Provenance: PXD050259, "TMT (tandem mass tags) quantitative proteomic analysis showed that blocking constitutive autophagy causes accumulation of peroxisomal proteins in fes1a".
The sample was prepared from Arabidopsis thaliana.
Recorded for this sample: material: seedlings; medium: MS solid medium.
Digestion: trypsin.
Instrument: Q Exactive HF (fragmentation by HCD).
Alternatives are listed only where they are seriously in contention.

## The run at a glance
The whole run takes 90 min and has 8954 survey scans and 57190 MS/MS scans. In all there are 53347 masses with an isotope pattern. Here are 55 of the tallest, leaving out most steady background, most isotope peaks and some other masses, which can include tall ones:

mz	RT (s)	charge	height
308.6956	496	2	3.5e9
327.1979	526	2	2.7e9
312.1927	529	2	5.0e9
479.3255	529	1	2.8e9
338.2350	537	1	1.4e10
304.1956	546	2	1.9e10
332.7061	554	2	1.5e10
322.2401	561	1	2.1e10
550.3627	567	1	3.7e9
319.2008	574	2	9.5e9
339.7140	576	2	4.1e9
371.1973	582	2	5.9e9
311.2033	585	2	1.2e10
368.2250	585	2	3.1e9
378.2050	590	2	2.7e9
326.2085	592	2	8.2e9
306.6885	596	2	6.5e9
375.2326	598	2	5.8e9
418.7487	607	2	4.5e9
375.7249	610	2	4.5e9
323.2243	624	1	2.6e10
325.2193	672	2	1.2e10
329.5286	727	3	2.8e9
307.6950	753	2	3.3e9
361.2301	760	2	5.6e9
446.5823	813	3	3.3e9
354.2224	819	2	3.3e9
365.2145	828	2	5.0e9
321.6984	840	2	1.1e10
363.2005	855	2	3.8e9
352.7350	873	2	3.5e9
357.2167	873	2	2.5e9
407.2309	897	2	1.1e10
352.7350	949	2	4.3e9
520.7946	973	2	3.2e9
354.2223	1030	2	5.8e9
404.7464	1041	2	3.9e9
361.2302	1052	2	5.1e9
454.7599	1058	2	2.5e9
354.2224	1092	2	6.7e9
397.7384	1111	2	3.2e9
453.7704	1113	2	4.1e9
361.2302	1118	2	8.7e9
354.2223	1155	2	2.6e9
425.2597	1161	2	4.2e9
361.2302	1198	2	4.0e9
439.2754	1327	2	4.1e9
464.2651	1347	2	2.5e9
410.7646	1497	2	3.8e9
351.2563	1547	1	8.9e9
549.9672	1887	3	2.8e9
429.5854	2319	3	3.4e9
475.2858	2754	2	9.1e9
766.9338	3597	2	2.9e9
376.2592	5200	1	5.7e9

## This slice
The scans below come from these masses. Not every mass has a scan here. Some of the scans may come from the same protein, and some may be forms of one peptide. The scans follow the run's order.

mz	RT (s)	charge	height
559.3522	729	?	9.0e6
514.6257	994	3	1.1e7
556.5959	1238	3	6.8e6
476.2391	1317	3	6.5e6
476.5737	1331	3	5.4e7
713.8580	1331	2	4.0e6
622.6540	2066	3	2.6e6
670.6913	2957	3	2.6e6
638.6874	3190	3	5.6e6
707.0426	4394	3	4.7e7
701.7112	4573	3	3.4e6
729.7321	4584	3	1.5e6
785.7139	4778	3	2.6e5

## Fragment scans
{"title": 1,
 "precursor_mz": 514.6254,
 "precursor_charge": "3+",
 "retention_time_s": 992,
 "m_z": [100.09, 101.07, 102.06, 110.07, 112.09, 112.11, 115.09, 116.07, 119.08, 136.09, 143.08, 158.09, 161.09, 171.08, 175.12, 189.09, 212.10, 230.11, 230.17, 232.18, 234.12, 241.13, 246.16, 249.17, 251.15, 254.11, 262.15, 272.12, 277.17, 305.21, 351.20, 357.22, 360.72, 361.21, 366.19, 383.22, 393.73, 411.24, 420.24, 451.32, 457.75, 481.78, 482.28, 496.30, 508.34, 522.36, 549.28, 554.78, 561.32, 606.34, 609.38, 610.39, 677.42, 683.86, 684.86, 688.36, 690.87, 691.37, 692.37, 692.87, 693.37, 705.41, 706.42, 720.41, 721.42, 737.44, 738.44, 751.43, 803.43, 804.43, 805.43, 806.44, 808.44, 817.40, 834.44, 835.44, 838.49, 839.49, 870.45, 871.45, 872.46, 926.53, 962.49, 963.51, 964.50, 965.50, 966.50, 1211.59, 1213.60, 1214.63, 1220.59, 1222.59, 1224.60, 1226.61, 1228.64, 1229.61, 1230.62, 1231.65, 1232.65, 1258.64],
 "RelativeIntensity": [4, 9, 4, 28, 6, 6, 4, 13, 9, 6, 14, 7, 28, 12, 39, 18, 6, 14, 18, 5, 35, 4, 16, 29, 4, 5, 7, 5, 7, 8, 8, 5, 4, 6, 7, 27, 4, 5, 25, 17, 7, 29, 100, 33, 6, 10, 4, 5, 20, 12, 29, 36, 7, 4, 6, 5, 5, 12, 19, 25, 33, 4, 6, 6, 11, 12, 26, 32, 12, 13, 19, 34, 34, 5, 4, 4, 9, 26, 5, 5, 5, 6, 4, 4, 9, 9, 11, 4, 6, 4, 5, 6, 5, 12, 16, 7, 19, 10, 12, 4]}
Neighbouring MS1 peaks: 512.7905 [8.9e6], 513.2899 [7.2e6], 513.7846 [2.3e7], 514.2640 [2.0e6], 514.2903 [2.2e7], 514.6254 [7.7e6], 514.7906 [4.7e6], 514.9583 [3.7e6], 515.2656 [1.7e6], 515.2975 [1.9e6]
Rank 1: (+304.21)-DERENAAK(+304.21) with an M+1 precursor
Match confidence: moderate, 70%
Close rivals: none found
Protein: 6-phosphogluconate dehydrogenase, decarboxylating 3, chloroplastic (PGD3, Q9FFR3) (or a close relative), if the peptide is right
Marked peaks: 451.32 -> y1; 522.36 -> y2; 561.32 -> y7^2; 420.24 -> b1; 549.28 -> b2; 688.36 -> b3-NH3; 817.40 -> b4-NH3; 102.06 -> immonium E; 112.09 -> immonium R-NH3; 305.21 -> whole tag

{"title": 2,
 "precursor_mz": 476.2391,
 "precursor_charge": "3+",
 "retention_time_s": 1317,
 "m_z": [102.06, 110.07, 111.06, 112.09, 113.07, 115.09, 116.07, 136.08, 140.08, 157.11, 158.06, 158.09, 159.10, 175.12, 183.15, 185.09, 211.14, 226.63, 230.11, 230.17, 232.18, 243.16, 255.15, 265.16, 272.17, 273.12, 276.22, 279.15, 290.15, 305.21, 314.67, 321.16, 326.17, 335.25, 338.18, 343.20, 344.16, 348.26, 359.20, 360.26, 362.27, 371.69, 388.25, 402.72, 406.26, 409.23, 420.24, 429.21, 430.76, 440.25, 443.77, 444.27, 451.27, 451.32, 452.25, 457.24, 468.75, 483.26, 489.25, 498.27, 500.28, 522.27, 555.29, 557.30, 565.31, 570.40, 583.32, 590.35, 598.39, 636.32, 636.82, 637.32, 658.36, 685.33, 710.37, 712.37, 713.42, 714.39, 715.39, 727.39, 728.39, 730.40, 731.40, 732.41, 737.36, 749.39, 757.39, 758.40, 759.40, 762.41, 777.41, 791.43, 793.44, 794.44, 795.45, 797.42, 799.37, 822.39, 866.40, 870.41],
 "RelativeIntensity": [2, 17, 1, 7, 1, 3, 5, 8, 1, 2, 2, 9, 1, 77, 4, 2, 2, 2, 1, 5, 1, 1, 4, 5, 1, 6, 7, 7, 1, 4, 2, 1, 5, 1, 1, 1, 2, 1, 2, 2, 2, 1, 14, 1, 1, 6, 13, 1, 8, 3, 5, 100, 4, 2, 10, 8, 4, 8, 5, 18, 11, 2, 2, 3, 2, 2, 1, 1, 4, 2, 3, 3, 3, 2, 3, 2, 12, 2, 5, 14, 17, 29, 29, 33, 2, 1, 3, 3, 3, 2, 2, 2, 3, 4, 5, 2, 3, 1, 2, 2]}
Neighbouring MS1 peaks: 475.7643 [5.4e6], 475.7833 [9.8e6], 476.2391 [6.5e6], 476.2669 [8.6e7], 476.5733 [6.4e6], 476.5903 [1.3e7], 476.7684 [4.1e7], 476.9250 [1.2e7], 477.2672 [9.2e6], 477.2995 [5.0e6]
Rank 1: (+304.21)-DHANYYSPR
Match confidence: very high, 99%
Close rivals: none found
Protein: Alpha-xylosidase 1 (XYL1, Q9S7Y7)
Marked peaks: 175.12 -> y1; 272.17 -> y2; 359.20 -> y3; 522.27 -> y4; 685.33 -> y5; 799.37 -> y6; 870.41 -> y7; 420.24 -> b1; 557.30 -> b2; 279.15 -> b2^2; 314.67 -> b3^2; 371.69 -> b4^2; 157.11 -> y1-H2O; 158.09 -> y1-NH3; 255.15 -> y2-NH3; 110.07 -> immonium H; 112.09 -> immonium R-NH3; 136.08 -> immonium Y; 305.21 -> whole tag

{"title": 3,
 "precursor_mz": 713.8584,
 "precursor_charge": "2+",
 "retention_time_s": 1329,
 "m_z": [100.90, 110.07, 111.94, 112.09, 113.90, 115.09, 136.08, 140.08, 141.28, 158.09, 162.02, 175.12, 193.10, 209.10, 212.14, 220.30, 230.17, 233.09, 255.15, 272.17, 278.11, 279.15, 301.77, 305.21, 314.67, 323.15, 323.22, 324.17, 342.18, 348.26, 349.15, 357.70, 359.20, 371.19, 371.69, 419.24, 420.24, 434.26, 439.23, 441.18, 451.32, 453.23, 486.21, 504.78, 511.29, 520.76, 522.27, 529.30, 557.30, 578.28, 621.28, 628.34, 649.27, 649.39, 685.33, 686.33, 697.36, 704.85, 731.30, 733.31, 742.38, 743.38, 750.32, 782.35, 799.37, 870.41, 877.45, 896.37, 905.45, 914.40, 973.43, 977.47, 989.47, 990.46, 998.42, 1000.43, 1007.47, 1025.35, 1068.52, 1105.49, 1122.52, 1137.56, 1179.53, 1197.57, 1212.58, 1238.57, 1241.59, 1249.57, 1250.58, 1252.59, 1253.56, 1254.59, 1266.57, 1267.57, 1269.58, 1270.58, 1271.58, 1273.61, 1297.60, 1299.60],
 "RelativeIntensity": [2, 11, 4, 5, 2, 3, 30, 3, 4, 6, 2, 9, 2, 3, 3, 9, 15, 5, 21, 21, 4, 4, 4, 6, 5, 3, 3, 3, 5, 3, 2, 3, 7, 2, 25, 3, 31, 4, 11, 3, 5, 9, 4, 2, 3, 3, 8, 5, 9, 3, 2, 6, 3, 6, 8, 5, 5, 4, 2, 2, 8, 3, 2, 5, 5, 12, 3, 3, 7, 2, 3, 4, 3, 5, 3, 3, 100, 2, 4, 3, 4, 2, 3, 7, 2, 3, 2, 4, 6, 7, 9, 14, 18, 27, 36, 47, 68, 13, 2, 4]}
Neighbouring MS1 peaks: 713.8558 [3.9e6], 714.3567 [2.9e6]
The same neutral mass as scan 2, at another charge and at about the same time. Recurring here: scan 2's b4^2, y1, y2, y3, y4, y5, y6 and y7.
Rank 1: (+304.21)-DHANYYSPR
Match confidence: very high, 99%
Close rivals: none found
Protein: Alpha-xylosidase 1 (XYL1, Q9S7Y7)
Marked peaks: 175.12 -> y1; 272.17 -> y2; 359.20 -> y3; 522.27 -> y4; 685.33 -> y5; 799.37 -> y6; 870.41 -> y7; 1007.47 -> y8; 420.24 -> b1; 557.30 -> b2; 628.34 -> b3; 742.38 -> b4; 371.69 -> b4^2; 905.45 -> b5; 453.23 -> b5^2; 578.28 -> b7^2; 1252.59 -> b8; 158.09 -> y1-NH3; 255.15 -> y2-NH3; 342.18 -> y3-NH3; 782.35 -> y6-NH3; 989.47 -> y8-H2O; 529.30 -> a2; 877.45 -> a5; 704.85 -> precursor-H2O^2; 209.10 -> internal HA; 278.11 -> internal NY; 323.15 -> internal HAN; 349.15 -> internal ANY; 441.18 -> internal NYY; 486.21 -> internal HANY; 110.07 -> immonium H; 112.09 -> immonium R-NH3; 136.08 -> immonium Y; 305.21 -> whole tag

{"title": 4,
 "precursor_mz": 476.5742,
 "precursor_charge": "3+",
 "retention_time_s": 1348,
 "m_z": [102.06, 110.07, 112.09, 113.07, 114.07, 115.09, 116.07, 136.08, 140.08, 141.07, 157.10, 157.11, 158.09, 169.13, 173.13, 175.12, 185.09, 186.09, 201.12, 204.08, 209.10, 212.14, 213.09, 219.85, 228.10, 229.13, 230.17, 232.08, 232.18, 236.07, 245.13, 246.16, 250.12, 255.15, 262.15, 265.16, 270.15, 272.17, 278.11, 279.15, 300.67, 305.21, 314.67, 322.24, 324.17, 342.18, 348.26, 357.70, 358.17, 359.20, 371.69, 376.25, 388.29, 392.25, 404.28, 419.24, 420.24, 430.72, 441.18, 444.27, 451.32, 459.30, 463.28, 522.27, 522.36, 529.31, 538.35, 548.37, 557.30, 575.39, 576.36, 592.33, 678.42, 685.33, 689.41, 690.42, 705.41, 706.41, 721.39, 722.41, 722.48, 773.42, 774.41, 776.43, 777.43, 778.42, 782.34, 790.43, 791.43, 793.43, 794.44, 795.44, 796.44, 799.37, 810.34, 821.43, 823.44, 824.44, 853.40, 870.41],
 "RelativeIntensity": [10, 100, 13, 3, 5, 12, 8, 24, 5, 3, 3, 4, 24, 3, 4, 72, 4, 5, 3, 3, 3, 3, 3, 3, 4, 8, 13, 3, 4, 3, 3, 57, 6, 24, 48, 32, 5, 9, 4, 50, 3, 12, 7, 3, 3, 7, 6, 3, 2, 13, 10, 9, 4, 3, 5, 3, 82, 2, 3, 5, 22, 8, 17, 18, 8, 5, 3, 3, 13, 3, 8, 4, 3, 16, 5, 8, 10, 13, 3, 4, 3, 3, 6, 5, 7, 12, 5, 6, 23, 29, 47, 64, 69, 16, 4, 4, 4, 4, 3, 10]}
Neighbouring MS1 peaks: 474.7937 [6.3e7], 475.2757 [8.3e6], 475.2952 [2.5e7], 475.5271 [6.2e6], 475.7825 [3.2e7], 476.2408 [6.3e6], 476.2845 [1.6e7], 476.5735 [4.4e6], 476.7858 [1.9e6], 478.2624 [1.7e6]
Rank 1: (+304.21)-DHANYYSPR with an M+1 precursor
Match confidence: very high, 99%
Close rivals: none found
Protein: Alpha-xylosidase 1 (XYL1, Q9S7Y7)
Marked peaks: 175.12 -> y1; 272.17 -> y2; 359.20 -> y3; 522.27 -> y4; 685.33 -> y5; 799.37 -> y6; 870.41 -> y7; 420.24 -> b1; 557.30 -> b2; 279.15 -> b2^2; 314.67 -> b3^2; 371.69 -> b4^2; 157.11 -> y1-H2O; 158.09 -> y1-NH3; 255.15 -> y2-NH3; 342.18 -> y3-NH3; 782.34 -> y6-NH3; 270.15 -> b2-H2O^2; 392.25 -> a1; 529.31 -> a2; 157.10 -> internal SP-CO; 185.09 -> internal SP; 186.09 -> internal AN; 209.10 -> internal HA; 250.12 -> internal NY-CO; 278.11 -> internal NY; 441.18 -> internal NYY; 110.07 -> immonium H; 112.09 -> immonium R-NH3; 136.08 -> immonium Y; 305.21 -> whole tag

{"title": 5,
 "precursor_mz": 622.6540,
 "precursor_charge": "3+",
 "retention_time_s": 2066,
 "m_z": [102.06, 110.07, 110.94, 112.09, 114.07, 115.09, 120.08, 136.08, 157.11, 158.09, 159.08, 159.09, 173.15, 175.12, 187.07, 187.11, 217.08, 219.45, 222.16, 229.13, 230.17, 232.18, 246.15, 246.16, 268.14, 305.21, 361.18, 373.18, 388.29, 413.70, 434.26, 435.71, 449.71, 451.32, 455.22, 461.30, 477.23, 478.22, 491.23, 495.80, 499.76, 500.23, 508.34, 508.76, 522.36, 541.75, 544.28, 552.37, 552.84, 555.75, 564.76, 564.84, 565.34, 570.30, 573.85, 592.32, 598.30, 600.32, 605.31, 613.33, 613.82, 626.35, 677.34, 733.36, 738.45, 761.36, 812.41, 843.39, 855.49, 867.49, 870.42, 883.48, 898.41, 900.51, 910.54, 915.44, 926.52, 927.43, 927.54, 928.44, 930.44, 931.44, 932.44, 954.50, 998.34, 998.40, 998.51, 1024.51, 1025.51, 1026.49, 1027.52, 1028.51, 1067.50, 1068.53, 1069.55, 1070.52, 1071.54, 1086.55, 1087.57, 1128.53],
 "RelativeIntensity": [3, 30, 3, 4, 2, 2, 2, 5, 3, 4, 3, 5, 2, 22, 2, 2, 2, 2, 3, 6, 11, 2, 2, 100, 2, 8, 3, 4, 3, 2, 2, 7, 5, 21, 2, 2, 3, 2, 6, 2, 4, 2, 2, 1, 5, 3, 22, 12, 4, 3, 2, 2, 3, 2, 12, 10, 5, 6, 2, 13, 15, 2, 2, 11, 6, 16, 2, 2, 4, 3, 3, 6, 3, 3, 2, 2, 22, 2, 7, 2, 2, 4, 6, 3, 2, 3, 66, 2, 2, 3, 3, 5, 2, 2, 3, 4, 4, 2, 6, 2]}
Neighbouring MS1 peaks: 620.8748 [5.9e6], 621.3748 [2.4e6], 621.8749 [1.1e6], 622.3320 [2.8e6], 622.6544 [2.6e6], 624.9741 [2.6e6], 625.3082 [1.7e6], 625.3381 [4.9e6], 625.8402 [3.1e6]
Rank 1: TDRPGAYHTEWTK(+304.21)
Match confidence: very high, 99%
Close rivals: none found
Protein: 6-phosphogluconate dehydrogenase, decarboxylating 3, chloroplastic (PGD3, Q9FFR3) (or a close relative)
Marked peaks: 451.32 -> y1; 552.37 -> y2; 738.45 -> y3; 867.49 -> y4; 217.08 -> b2; 373.18 -> b3; 598.30 -> b6; 761.36 -> b7; 898.41 -> b8; 449.71 -> b8^2; 500.23 -> b9^2; 564.76 -> b10^2; 491.23 -> b9-H2O^2; 555.75 -> b10-H2O^2; 570.30 -> a6; 733.36 -> a7; 870.42 -> a8; 102.06 -> immonium E; 110.07 -> immonium H; 112.09 -> immonium R-NH3; 136.08 -> immonium Y; 159.09 -> immonium W; 305.21 -> whole tag

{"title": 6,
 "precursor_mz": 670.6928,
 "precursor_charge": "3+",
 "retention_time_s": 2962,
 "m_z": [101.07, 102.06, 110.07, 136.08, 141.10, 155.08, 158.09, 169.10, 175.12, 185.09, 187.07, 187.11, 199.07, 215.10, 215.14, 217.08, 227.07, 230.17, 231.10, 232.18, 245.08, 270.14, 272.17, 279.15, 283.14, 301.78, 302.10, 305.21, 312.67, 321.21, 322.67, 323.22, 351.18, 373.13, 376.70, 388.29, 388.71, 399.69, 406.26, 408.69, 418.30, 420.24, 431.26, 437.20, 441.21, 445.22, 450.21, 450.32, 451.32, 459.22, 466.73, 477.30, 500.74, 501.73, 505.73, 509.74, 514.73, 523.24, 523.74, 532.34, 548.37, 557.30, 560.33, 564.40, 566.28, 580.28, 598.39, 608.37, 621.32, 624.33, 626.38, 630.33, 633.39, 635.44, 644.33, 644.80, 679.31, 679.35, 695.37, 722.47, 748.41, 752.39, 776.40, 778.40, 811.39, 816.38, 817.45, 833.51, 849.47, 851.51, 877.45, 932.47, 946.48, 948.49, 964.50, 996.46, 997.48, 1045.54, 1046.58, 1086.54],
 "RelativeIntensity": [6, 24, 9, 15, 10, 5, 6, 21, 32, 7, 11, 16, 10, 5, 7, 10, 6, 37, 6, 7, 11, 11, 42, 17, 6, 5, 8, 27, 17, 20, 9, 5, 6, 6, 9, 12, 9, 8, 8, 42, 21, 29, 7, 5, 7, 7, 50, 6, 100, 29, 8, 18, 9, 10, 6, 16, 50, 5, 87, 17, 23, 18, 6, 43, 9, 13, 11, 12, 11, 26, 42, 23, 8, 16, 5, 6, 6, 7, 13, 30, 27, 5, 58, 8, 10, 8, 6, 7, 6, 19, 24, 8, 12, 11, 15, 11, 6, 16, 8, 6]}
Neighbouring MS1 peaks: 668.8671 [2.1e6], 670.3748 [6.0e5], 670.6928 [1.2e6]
Rank 1: no confident match
A peptide near this m/z would explain some peaks: (+304.21)-LNTDESPATPGQYGVR (3+, m/z 670.35): 175.12 -> y1; 532.34 -> b2; 633.39 -> b3; 679.35 -> y6; 748.41 -> b4; 776.40 -> y7; 877.45 -> b5; 948.49 -> y9; 1045.54 -> y10

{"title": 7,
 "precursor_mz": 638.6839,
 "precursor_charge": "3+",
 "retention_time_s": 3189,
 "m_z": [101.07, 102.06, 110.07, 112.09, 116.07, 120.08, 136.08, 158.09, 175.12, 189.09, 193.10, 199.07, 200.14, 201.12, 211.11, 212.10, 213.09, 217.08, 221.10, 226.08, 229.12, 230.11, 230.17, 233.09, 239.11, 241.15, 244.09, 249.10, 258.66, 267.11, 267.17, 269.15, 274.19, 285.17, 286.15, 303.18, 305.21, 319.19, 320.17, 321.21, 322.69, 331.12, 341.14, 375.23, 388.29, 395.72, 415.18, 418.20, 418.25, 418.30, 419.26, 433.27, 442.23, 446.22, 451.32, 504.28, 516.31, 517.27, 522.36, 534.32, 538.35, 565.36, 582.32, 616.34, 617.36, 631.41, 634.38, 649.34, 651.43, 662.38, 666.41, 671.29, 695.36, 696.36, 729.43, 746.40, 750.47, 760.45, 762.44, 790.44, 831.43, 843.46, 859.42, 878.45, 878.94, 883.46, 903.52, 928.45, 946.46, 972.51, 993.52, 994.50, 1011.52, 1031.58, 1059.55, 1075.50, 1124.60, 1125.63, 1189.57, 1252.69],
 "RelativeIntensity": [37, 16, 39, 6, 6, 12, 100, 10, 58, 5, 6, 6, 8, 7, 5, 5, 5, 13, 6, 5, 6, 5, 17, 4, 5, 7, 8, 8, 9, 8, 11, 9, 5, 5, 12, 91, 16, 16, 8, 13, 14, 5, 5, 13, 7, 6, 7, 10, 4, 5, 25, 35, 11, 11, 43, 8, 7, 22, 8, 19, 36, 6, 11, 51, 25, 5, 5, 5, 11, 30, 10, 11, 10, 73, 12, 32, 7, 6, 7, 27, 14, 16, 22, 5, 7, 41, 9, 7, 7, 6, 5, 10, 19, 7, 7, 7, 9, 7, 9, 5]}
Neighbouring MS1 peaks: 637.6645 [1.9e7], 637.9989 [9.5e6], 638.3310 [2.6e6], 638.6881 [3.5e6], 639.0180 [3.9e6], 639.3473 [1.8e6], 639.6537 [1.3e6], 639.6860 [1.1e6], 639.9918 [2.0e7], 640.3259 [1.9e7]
Rank 1: (+304.21)-QTQQLQHELETVR
Match confidence: very high, 99%
Close rivals: none found
Protein: Vesicle-associated protein 2-1 (PVA21, Q9LVU1)
Marked peaks: 175.12 -> y1; 274.19 -> y2; 375.23 -> y3; 504.28 -> y4; 617.36 -> y5; 746.40 -> y6; 883.46 -> y7; 442.23 -> y7^2; 1011.52 -> y8; 1124.60 -> y9; 433.27 -> b1; 534.32 -> b2; 662.38 -> b3; 790.44 -> b4; 903.52 -> b5; 1031.58 -> b6; 649.34 -> b8^2; 158.09 -> y1-NH3; 994.50 -> y8-NH3; 516.31 -> b2-H2O; 634.38 -> a3; 762.44 -> a4; 101.07 -> immonium Q; 102.06 -> immonium E; 110.07 -> immonium H; 112.09 -> immonium R-NH3; 305.21 -> whole tag

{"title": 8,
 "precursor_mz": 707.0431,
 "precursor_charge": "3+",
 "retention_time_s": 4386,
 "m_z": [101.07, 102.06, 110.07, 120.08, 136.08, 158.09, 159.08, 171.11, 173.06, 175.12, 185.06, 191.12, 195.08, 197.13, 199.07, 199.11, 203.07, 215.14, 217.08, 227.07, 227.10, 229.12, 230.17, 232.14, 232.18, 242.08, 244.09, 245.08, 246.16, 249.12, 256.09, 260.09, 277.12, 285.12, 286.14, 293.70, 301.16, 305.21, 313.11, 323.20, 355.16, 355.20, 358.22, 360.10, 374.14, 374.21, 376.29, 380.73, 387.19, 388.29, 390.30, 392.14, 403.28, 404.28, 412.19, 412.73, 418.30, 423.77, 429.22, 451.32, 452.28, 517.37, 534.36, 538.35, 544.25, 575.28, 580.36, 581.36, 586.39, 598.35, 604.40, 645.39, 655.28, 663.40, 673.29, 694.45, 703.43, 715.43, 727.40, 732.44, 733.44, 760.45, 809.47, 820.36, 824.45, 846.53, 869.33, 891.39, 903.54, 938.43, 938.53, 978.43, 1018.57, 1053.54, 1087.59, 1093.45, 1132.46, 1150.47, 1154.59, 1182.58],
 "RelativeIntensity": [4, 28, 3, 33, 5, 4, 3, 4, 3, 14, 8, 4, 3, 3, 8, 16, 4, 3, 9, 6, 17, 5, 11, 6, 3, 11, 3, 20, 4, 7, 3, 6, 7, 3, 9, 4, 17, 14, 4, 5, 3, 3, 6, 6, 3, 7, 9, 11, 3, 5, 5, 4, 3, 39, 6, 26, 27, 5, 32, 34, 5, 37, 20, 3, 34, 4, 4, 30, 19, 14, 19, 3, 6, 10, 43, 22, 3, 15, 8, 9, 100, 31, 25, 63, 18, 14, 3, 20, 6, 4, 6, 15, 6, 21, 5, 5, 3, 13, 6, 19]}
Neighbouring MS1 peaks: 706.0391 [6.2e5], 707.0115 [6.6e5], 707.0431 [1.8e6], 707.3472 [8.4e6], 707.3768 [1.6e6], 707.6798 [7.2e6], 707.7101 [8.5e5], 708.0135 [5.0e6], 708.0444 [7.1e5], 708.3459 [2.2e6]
Rank 1: (+304.21)-LYLDEDELPEM(+15.99)K(+304.21)
Match confidence: very high, 99%
Close rivals: none found
Protein: Alpha-xylosidase 1 (XYL1, Q9S7Y7)
Marked peaks: 451.32 -> y1; 598.35 -> y2; 727.40 -> y3; 824.45 -> y4; 412.73 -> y4^2; 418.30 -> b1; 581.36 -> b2; 694.45 -> b3; 809.47 -> b4; 1053.54 -> b6; 1182.58 -> b7; 534.36 -> y2-CH4SO; 663.40 -> y3-CH4SO; 355.20 -> y3-H2O^2; 760.45 -> y4-CH4SO; 380.73 -> y4-CH4SO^2; 390.30 -> a1; 1154.59 -> a7; 360.10 -> internal DED; 374.14 -> internal PEM(+15.99); 102.06 -> immonium E; 136.08 -> immonium Y; 305.21 -> whole tag

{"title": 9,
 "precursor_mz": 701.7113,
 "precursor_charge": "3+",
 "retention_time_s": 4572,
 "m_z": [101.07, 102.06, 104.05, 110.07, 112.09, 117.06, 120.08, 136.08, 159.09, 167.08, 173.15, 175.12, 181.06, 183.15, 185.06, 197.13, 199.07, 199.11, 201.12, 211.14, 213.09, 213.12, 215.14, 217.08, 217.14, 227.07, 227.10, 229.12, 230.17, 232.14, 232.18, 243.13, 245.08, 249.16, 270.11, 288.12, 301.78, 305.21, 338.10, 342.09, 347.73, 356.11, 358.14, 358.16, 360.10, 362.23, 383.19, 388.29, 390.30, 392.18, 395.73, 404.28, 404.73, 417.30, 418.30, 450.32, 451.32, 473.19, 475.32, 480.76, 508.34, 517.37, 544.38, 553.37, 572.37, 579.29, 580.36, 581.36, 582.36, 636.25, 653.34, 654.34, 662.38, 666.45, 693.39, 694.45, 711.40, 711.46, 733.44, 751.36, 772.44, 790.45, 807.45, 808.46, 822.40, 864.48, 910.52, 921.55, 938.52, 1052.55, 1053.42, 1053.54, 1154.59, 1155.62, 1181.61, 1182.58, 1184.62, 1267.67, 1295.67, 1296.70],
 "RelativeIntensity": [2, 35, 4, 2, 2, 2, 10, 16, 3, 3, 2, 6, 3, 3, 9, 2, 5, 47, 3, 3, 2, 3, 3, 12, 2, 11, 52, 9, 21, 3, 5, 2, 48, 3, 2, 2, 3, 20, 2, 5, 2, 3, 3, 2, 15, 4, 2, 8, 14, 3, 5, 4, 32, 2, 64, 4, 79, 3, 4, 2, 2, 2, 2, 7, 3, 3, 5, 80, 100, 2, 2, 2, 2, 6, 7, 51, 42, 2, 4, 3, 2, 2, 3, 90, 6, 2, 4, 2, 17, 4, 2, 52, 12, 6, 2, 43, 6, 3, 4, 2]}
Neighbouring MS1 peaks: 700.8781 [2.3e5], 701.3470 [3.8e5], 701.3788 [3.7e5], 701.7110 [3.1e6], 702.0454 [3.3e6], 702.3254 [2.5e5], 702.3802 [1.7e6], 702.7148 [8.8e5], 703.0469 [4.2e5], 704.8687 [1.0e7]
Against scan 8, this peptide measures about 16.00 Da lighter. Shared peaks include scan 8's b1, b2, b3, b6, b7 and y1. Moved by the same mass, divided by the ion's charge: that scan's y2 to 582.36, y3 to 711.40, y4 to 808.46, y4^2 to 404.73.
Rank 1: (+304.21)-LYLDEDELPEMK(+304.21)
Match confidence: very high, 99%
Close rivals: none found
Protein: Alpha-xylosidase 1 (XYL1, Q9S7Y7)
Marked peaks: 451.32 -> y1; 582.36 -> y2; 711.40 -> y3; 808.46 -> y4; 404.73 -> y4^2; 418.30 -> b1; 581.36 -> b2; 694.45 -> b3; 938.52 -> b5; 1053.54 -> b6; 1182.58 -> b7; 1295.67 -> b8; 693.39 -> y3-H2O; 790.45 -> y4-H2O; 395.73 -> y4-H2O^2; 390.30 -> a1; 553.37 -> a2; 666.45 -> a3; 910.52 -> a5; 1154.59 -> a7; 1267.67 -> a8; 183.15 -> internal LP-CO; 199.11 -> internal PE-CO; 201.12 -> internal LD-CO; 211.14 -> internal LP; 215.14 -> internal EL-CO; 217.08 -> internal DE-CO; 227.07 -> internal DE-H2O; 227.10 -> internal PE; 229.12 -> internal LD; 243.13 -> internal EL; 245.08 -> internal DE; 342.09 -> internal DED-H2O; 358.14 -> internal PEM; 358.16 -> internal LDE; 360.10 -> internal DED; 392.18 -> internal YLD; 473.19 -> internal LDED; 102.06 -> immonium E; 104.05 -> immonium M; 136.08 -> immonium Y; 305.21 -> whole tag

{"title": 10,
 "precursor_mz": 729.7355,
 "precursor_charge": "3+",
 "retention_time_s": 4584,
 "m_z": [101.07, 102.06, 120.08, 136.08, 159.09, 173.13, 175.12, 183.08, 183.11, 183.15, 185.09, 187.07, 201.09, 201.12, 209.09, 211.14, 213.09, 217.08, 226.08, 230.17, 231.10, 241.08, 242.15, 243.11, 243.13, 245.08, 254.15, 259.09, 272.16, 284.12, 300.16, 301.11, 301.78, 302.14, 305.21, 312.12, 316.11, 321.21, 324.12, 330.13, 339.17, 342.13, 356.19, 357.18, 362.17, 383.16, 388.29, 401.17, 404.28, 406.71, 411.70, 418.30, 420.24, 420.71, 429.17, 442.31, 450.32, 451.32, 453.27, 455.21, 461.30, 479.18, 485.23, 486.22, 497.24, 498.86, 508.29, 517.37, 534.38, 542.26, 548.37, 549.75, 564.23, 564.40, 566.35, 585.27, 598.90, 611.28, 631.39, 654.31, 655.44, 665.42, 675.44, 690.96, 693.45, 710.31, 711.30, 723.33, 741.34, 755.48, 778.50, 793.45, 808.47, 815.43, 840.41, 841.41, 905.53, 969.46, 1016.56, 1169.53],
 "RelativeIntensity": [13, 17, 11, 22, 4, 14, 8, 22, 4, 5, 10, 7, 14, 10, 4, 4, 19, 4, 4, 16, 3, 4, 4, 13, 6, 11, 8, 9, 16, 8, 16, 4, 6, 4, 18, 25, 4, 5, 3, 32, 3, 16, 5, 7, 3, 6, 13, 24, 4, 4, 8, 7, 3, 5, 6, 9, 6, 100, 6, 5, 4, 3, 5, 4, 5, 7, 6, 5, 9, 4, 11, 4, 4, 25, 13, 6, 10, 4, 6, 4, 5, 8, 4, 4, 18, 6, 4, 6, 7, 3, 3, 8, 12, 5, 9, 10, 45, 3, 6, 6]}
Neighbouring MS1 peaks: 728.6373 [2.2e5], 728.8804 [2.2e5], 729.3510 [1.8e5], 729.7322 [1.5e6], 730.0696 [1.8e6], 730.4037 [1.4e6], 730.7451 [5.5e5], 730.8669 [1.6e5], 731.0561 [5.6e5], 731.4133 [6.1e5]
Rank 1: (+42.01)-TGVGENQLISIQPDELK(+304.21)
Match confidence: very high, 99%
Close rivals: none found
Protein: Vesicle-associated protein 2-1 (PVA21, Q9LVU1)
Marked peaks: 451.32 -> y1; 564.40 -> y2; 693.45 -> y3; 808.47 -> y4; 905.53 -> y5; 453.27 -> y5^2; 201.09 -> b2; 300.16 -> b3; 357.18 -> b4; 486.22 -> b5; 841.41 -> b8; 675.44 -> y3-H2O; 1016.56 -> y6-NH3; 508.29 -> y6-H2O^2; 183.08 -> b2-H2O; 339.17 -> b4-H2O; 710.31 -> b7-H2O; 711.30 -> b7-NH3; 272.16 -> a3; 301.11 -> internal GEN; 324.12 -> internal PDE-H2O; 342.13 -> internal PDE; 356.19 -> internal NQL; 429.17 -> internal GENQ; 455.21 -> internal PDEL; 101.07 -> immonium Q; 102.06 -> immonium E; 305.21 -> whole tag
Probably co-isolated: (+304.21)-SDM(+15.99)SVEEAIELVDK(+304.21) (3+, m/z 730.39): 566.35 -> y2; 654.31 -> b3; 665.42 -> y3; 741.34 -> b4; 778.50 -> y4; 840.41 -> b5; 969.46 -> b6; 1169.53 -> b8

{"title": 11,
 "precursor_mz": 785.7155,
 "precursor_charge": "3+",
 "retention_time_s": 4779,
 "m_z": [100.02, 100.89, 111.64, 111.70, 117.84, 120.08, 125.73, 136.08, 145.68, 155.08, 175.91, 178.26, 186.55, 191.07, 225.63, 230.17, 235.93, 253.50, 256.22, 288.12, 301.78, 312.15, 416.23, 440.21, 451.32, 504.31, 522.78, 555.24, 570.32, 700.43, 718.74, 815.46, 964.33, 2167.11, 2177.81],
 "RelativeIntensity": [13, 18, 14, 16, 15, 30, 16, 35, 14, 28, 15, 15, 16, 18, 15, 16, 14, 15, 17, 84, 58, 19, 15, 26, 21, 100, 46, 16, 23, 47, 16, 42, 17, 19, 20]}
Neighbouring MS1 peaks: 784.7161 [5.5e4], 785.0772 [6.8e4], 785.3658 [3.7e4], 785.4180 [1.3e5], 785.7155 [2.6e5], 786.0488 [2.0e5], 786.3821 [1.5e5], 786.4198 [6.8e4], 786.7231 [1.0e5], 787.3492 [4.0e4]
Rank 1: (+304.21)-AGAPVDQTISALSEYMEPGD
Match confidence: high, 90%
Close rivals: none found
Protein: 6-phosphogluconate dehydrogenase, decarboxylating 3, chloroplastic (PGD3, Q9FFR3)
Marked peaks: 191.07 -> y2; 288.12 -> y3; 504.31 -> b3; 700.43 -> b5; 815.46 -> b6; 312.15 -> internal PVD; 440.21 -> internal PVDQ; 136.08 -> immonium Y

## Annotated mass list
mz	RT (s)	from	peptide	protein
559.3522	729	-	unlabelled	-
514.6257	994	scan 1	(+304.21)-DERENAAK(+304.21) with an M+1 precursor (uncertain)	PGD3 (or a close relative), if the peptide is right
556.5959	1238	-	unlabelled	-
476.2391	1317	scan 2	(+304.21)-DHANYYSPR	XYL1
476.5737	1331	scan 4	(+304.21)-DHANYYSPR with an M+1 precursor	XYL1
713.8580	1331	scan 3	(+304.21)-DHANYYSPR	XYL1
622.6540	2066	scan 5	TDRPGAYHTEWTK(+304.21)	PGD3 (or a close relative)
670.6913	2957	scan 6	unlabelled	-
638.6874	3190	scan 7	(+304.21)-QTQQLQHELETVR	PVA21
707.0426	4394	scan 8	(+304.21)-LYLDEDELPEM(+15.99)K(+304.21)	XYL1
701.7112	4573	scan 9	(+304.21)-LYLDEDELPEMK(+304.21)	XYL1
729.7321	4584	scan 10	(+42.01)-TGVGENQLISIQPDELK(+304.21)	PVA21
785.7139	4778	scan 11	(+304.21)-AGAPVDQTISALSEYMEPGD	PGD3

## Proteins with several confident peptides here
- Scans 2, 3, 4, 8 and 9: 2 peptides of Alpha-xylosidase 1 (XYL1, Q9S7Y7). These scans cover residues 620-628 and 791-802 of its 915 residues.
- Scans 5 and 11: 2 peptides of 6-phosphogluconate dehydrogenase, decarboxylating 3, chloroplastic (PGD3, Q9FFR3). These scans cover residues 82-101 and 469-481 of its 487 residues. 1 of the peptides could also come from a close relative. Scan 1 may belong here too.
- Scans 7 and 10: 2 peptides of Vesicle-associated protein 2-1 (PVA21, Q9LVU1). These scans cover residues 2-18 and 169-181 of its 220 residues.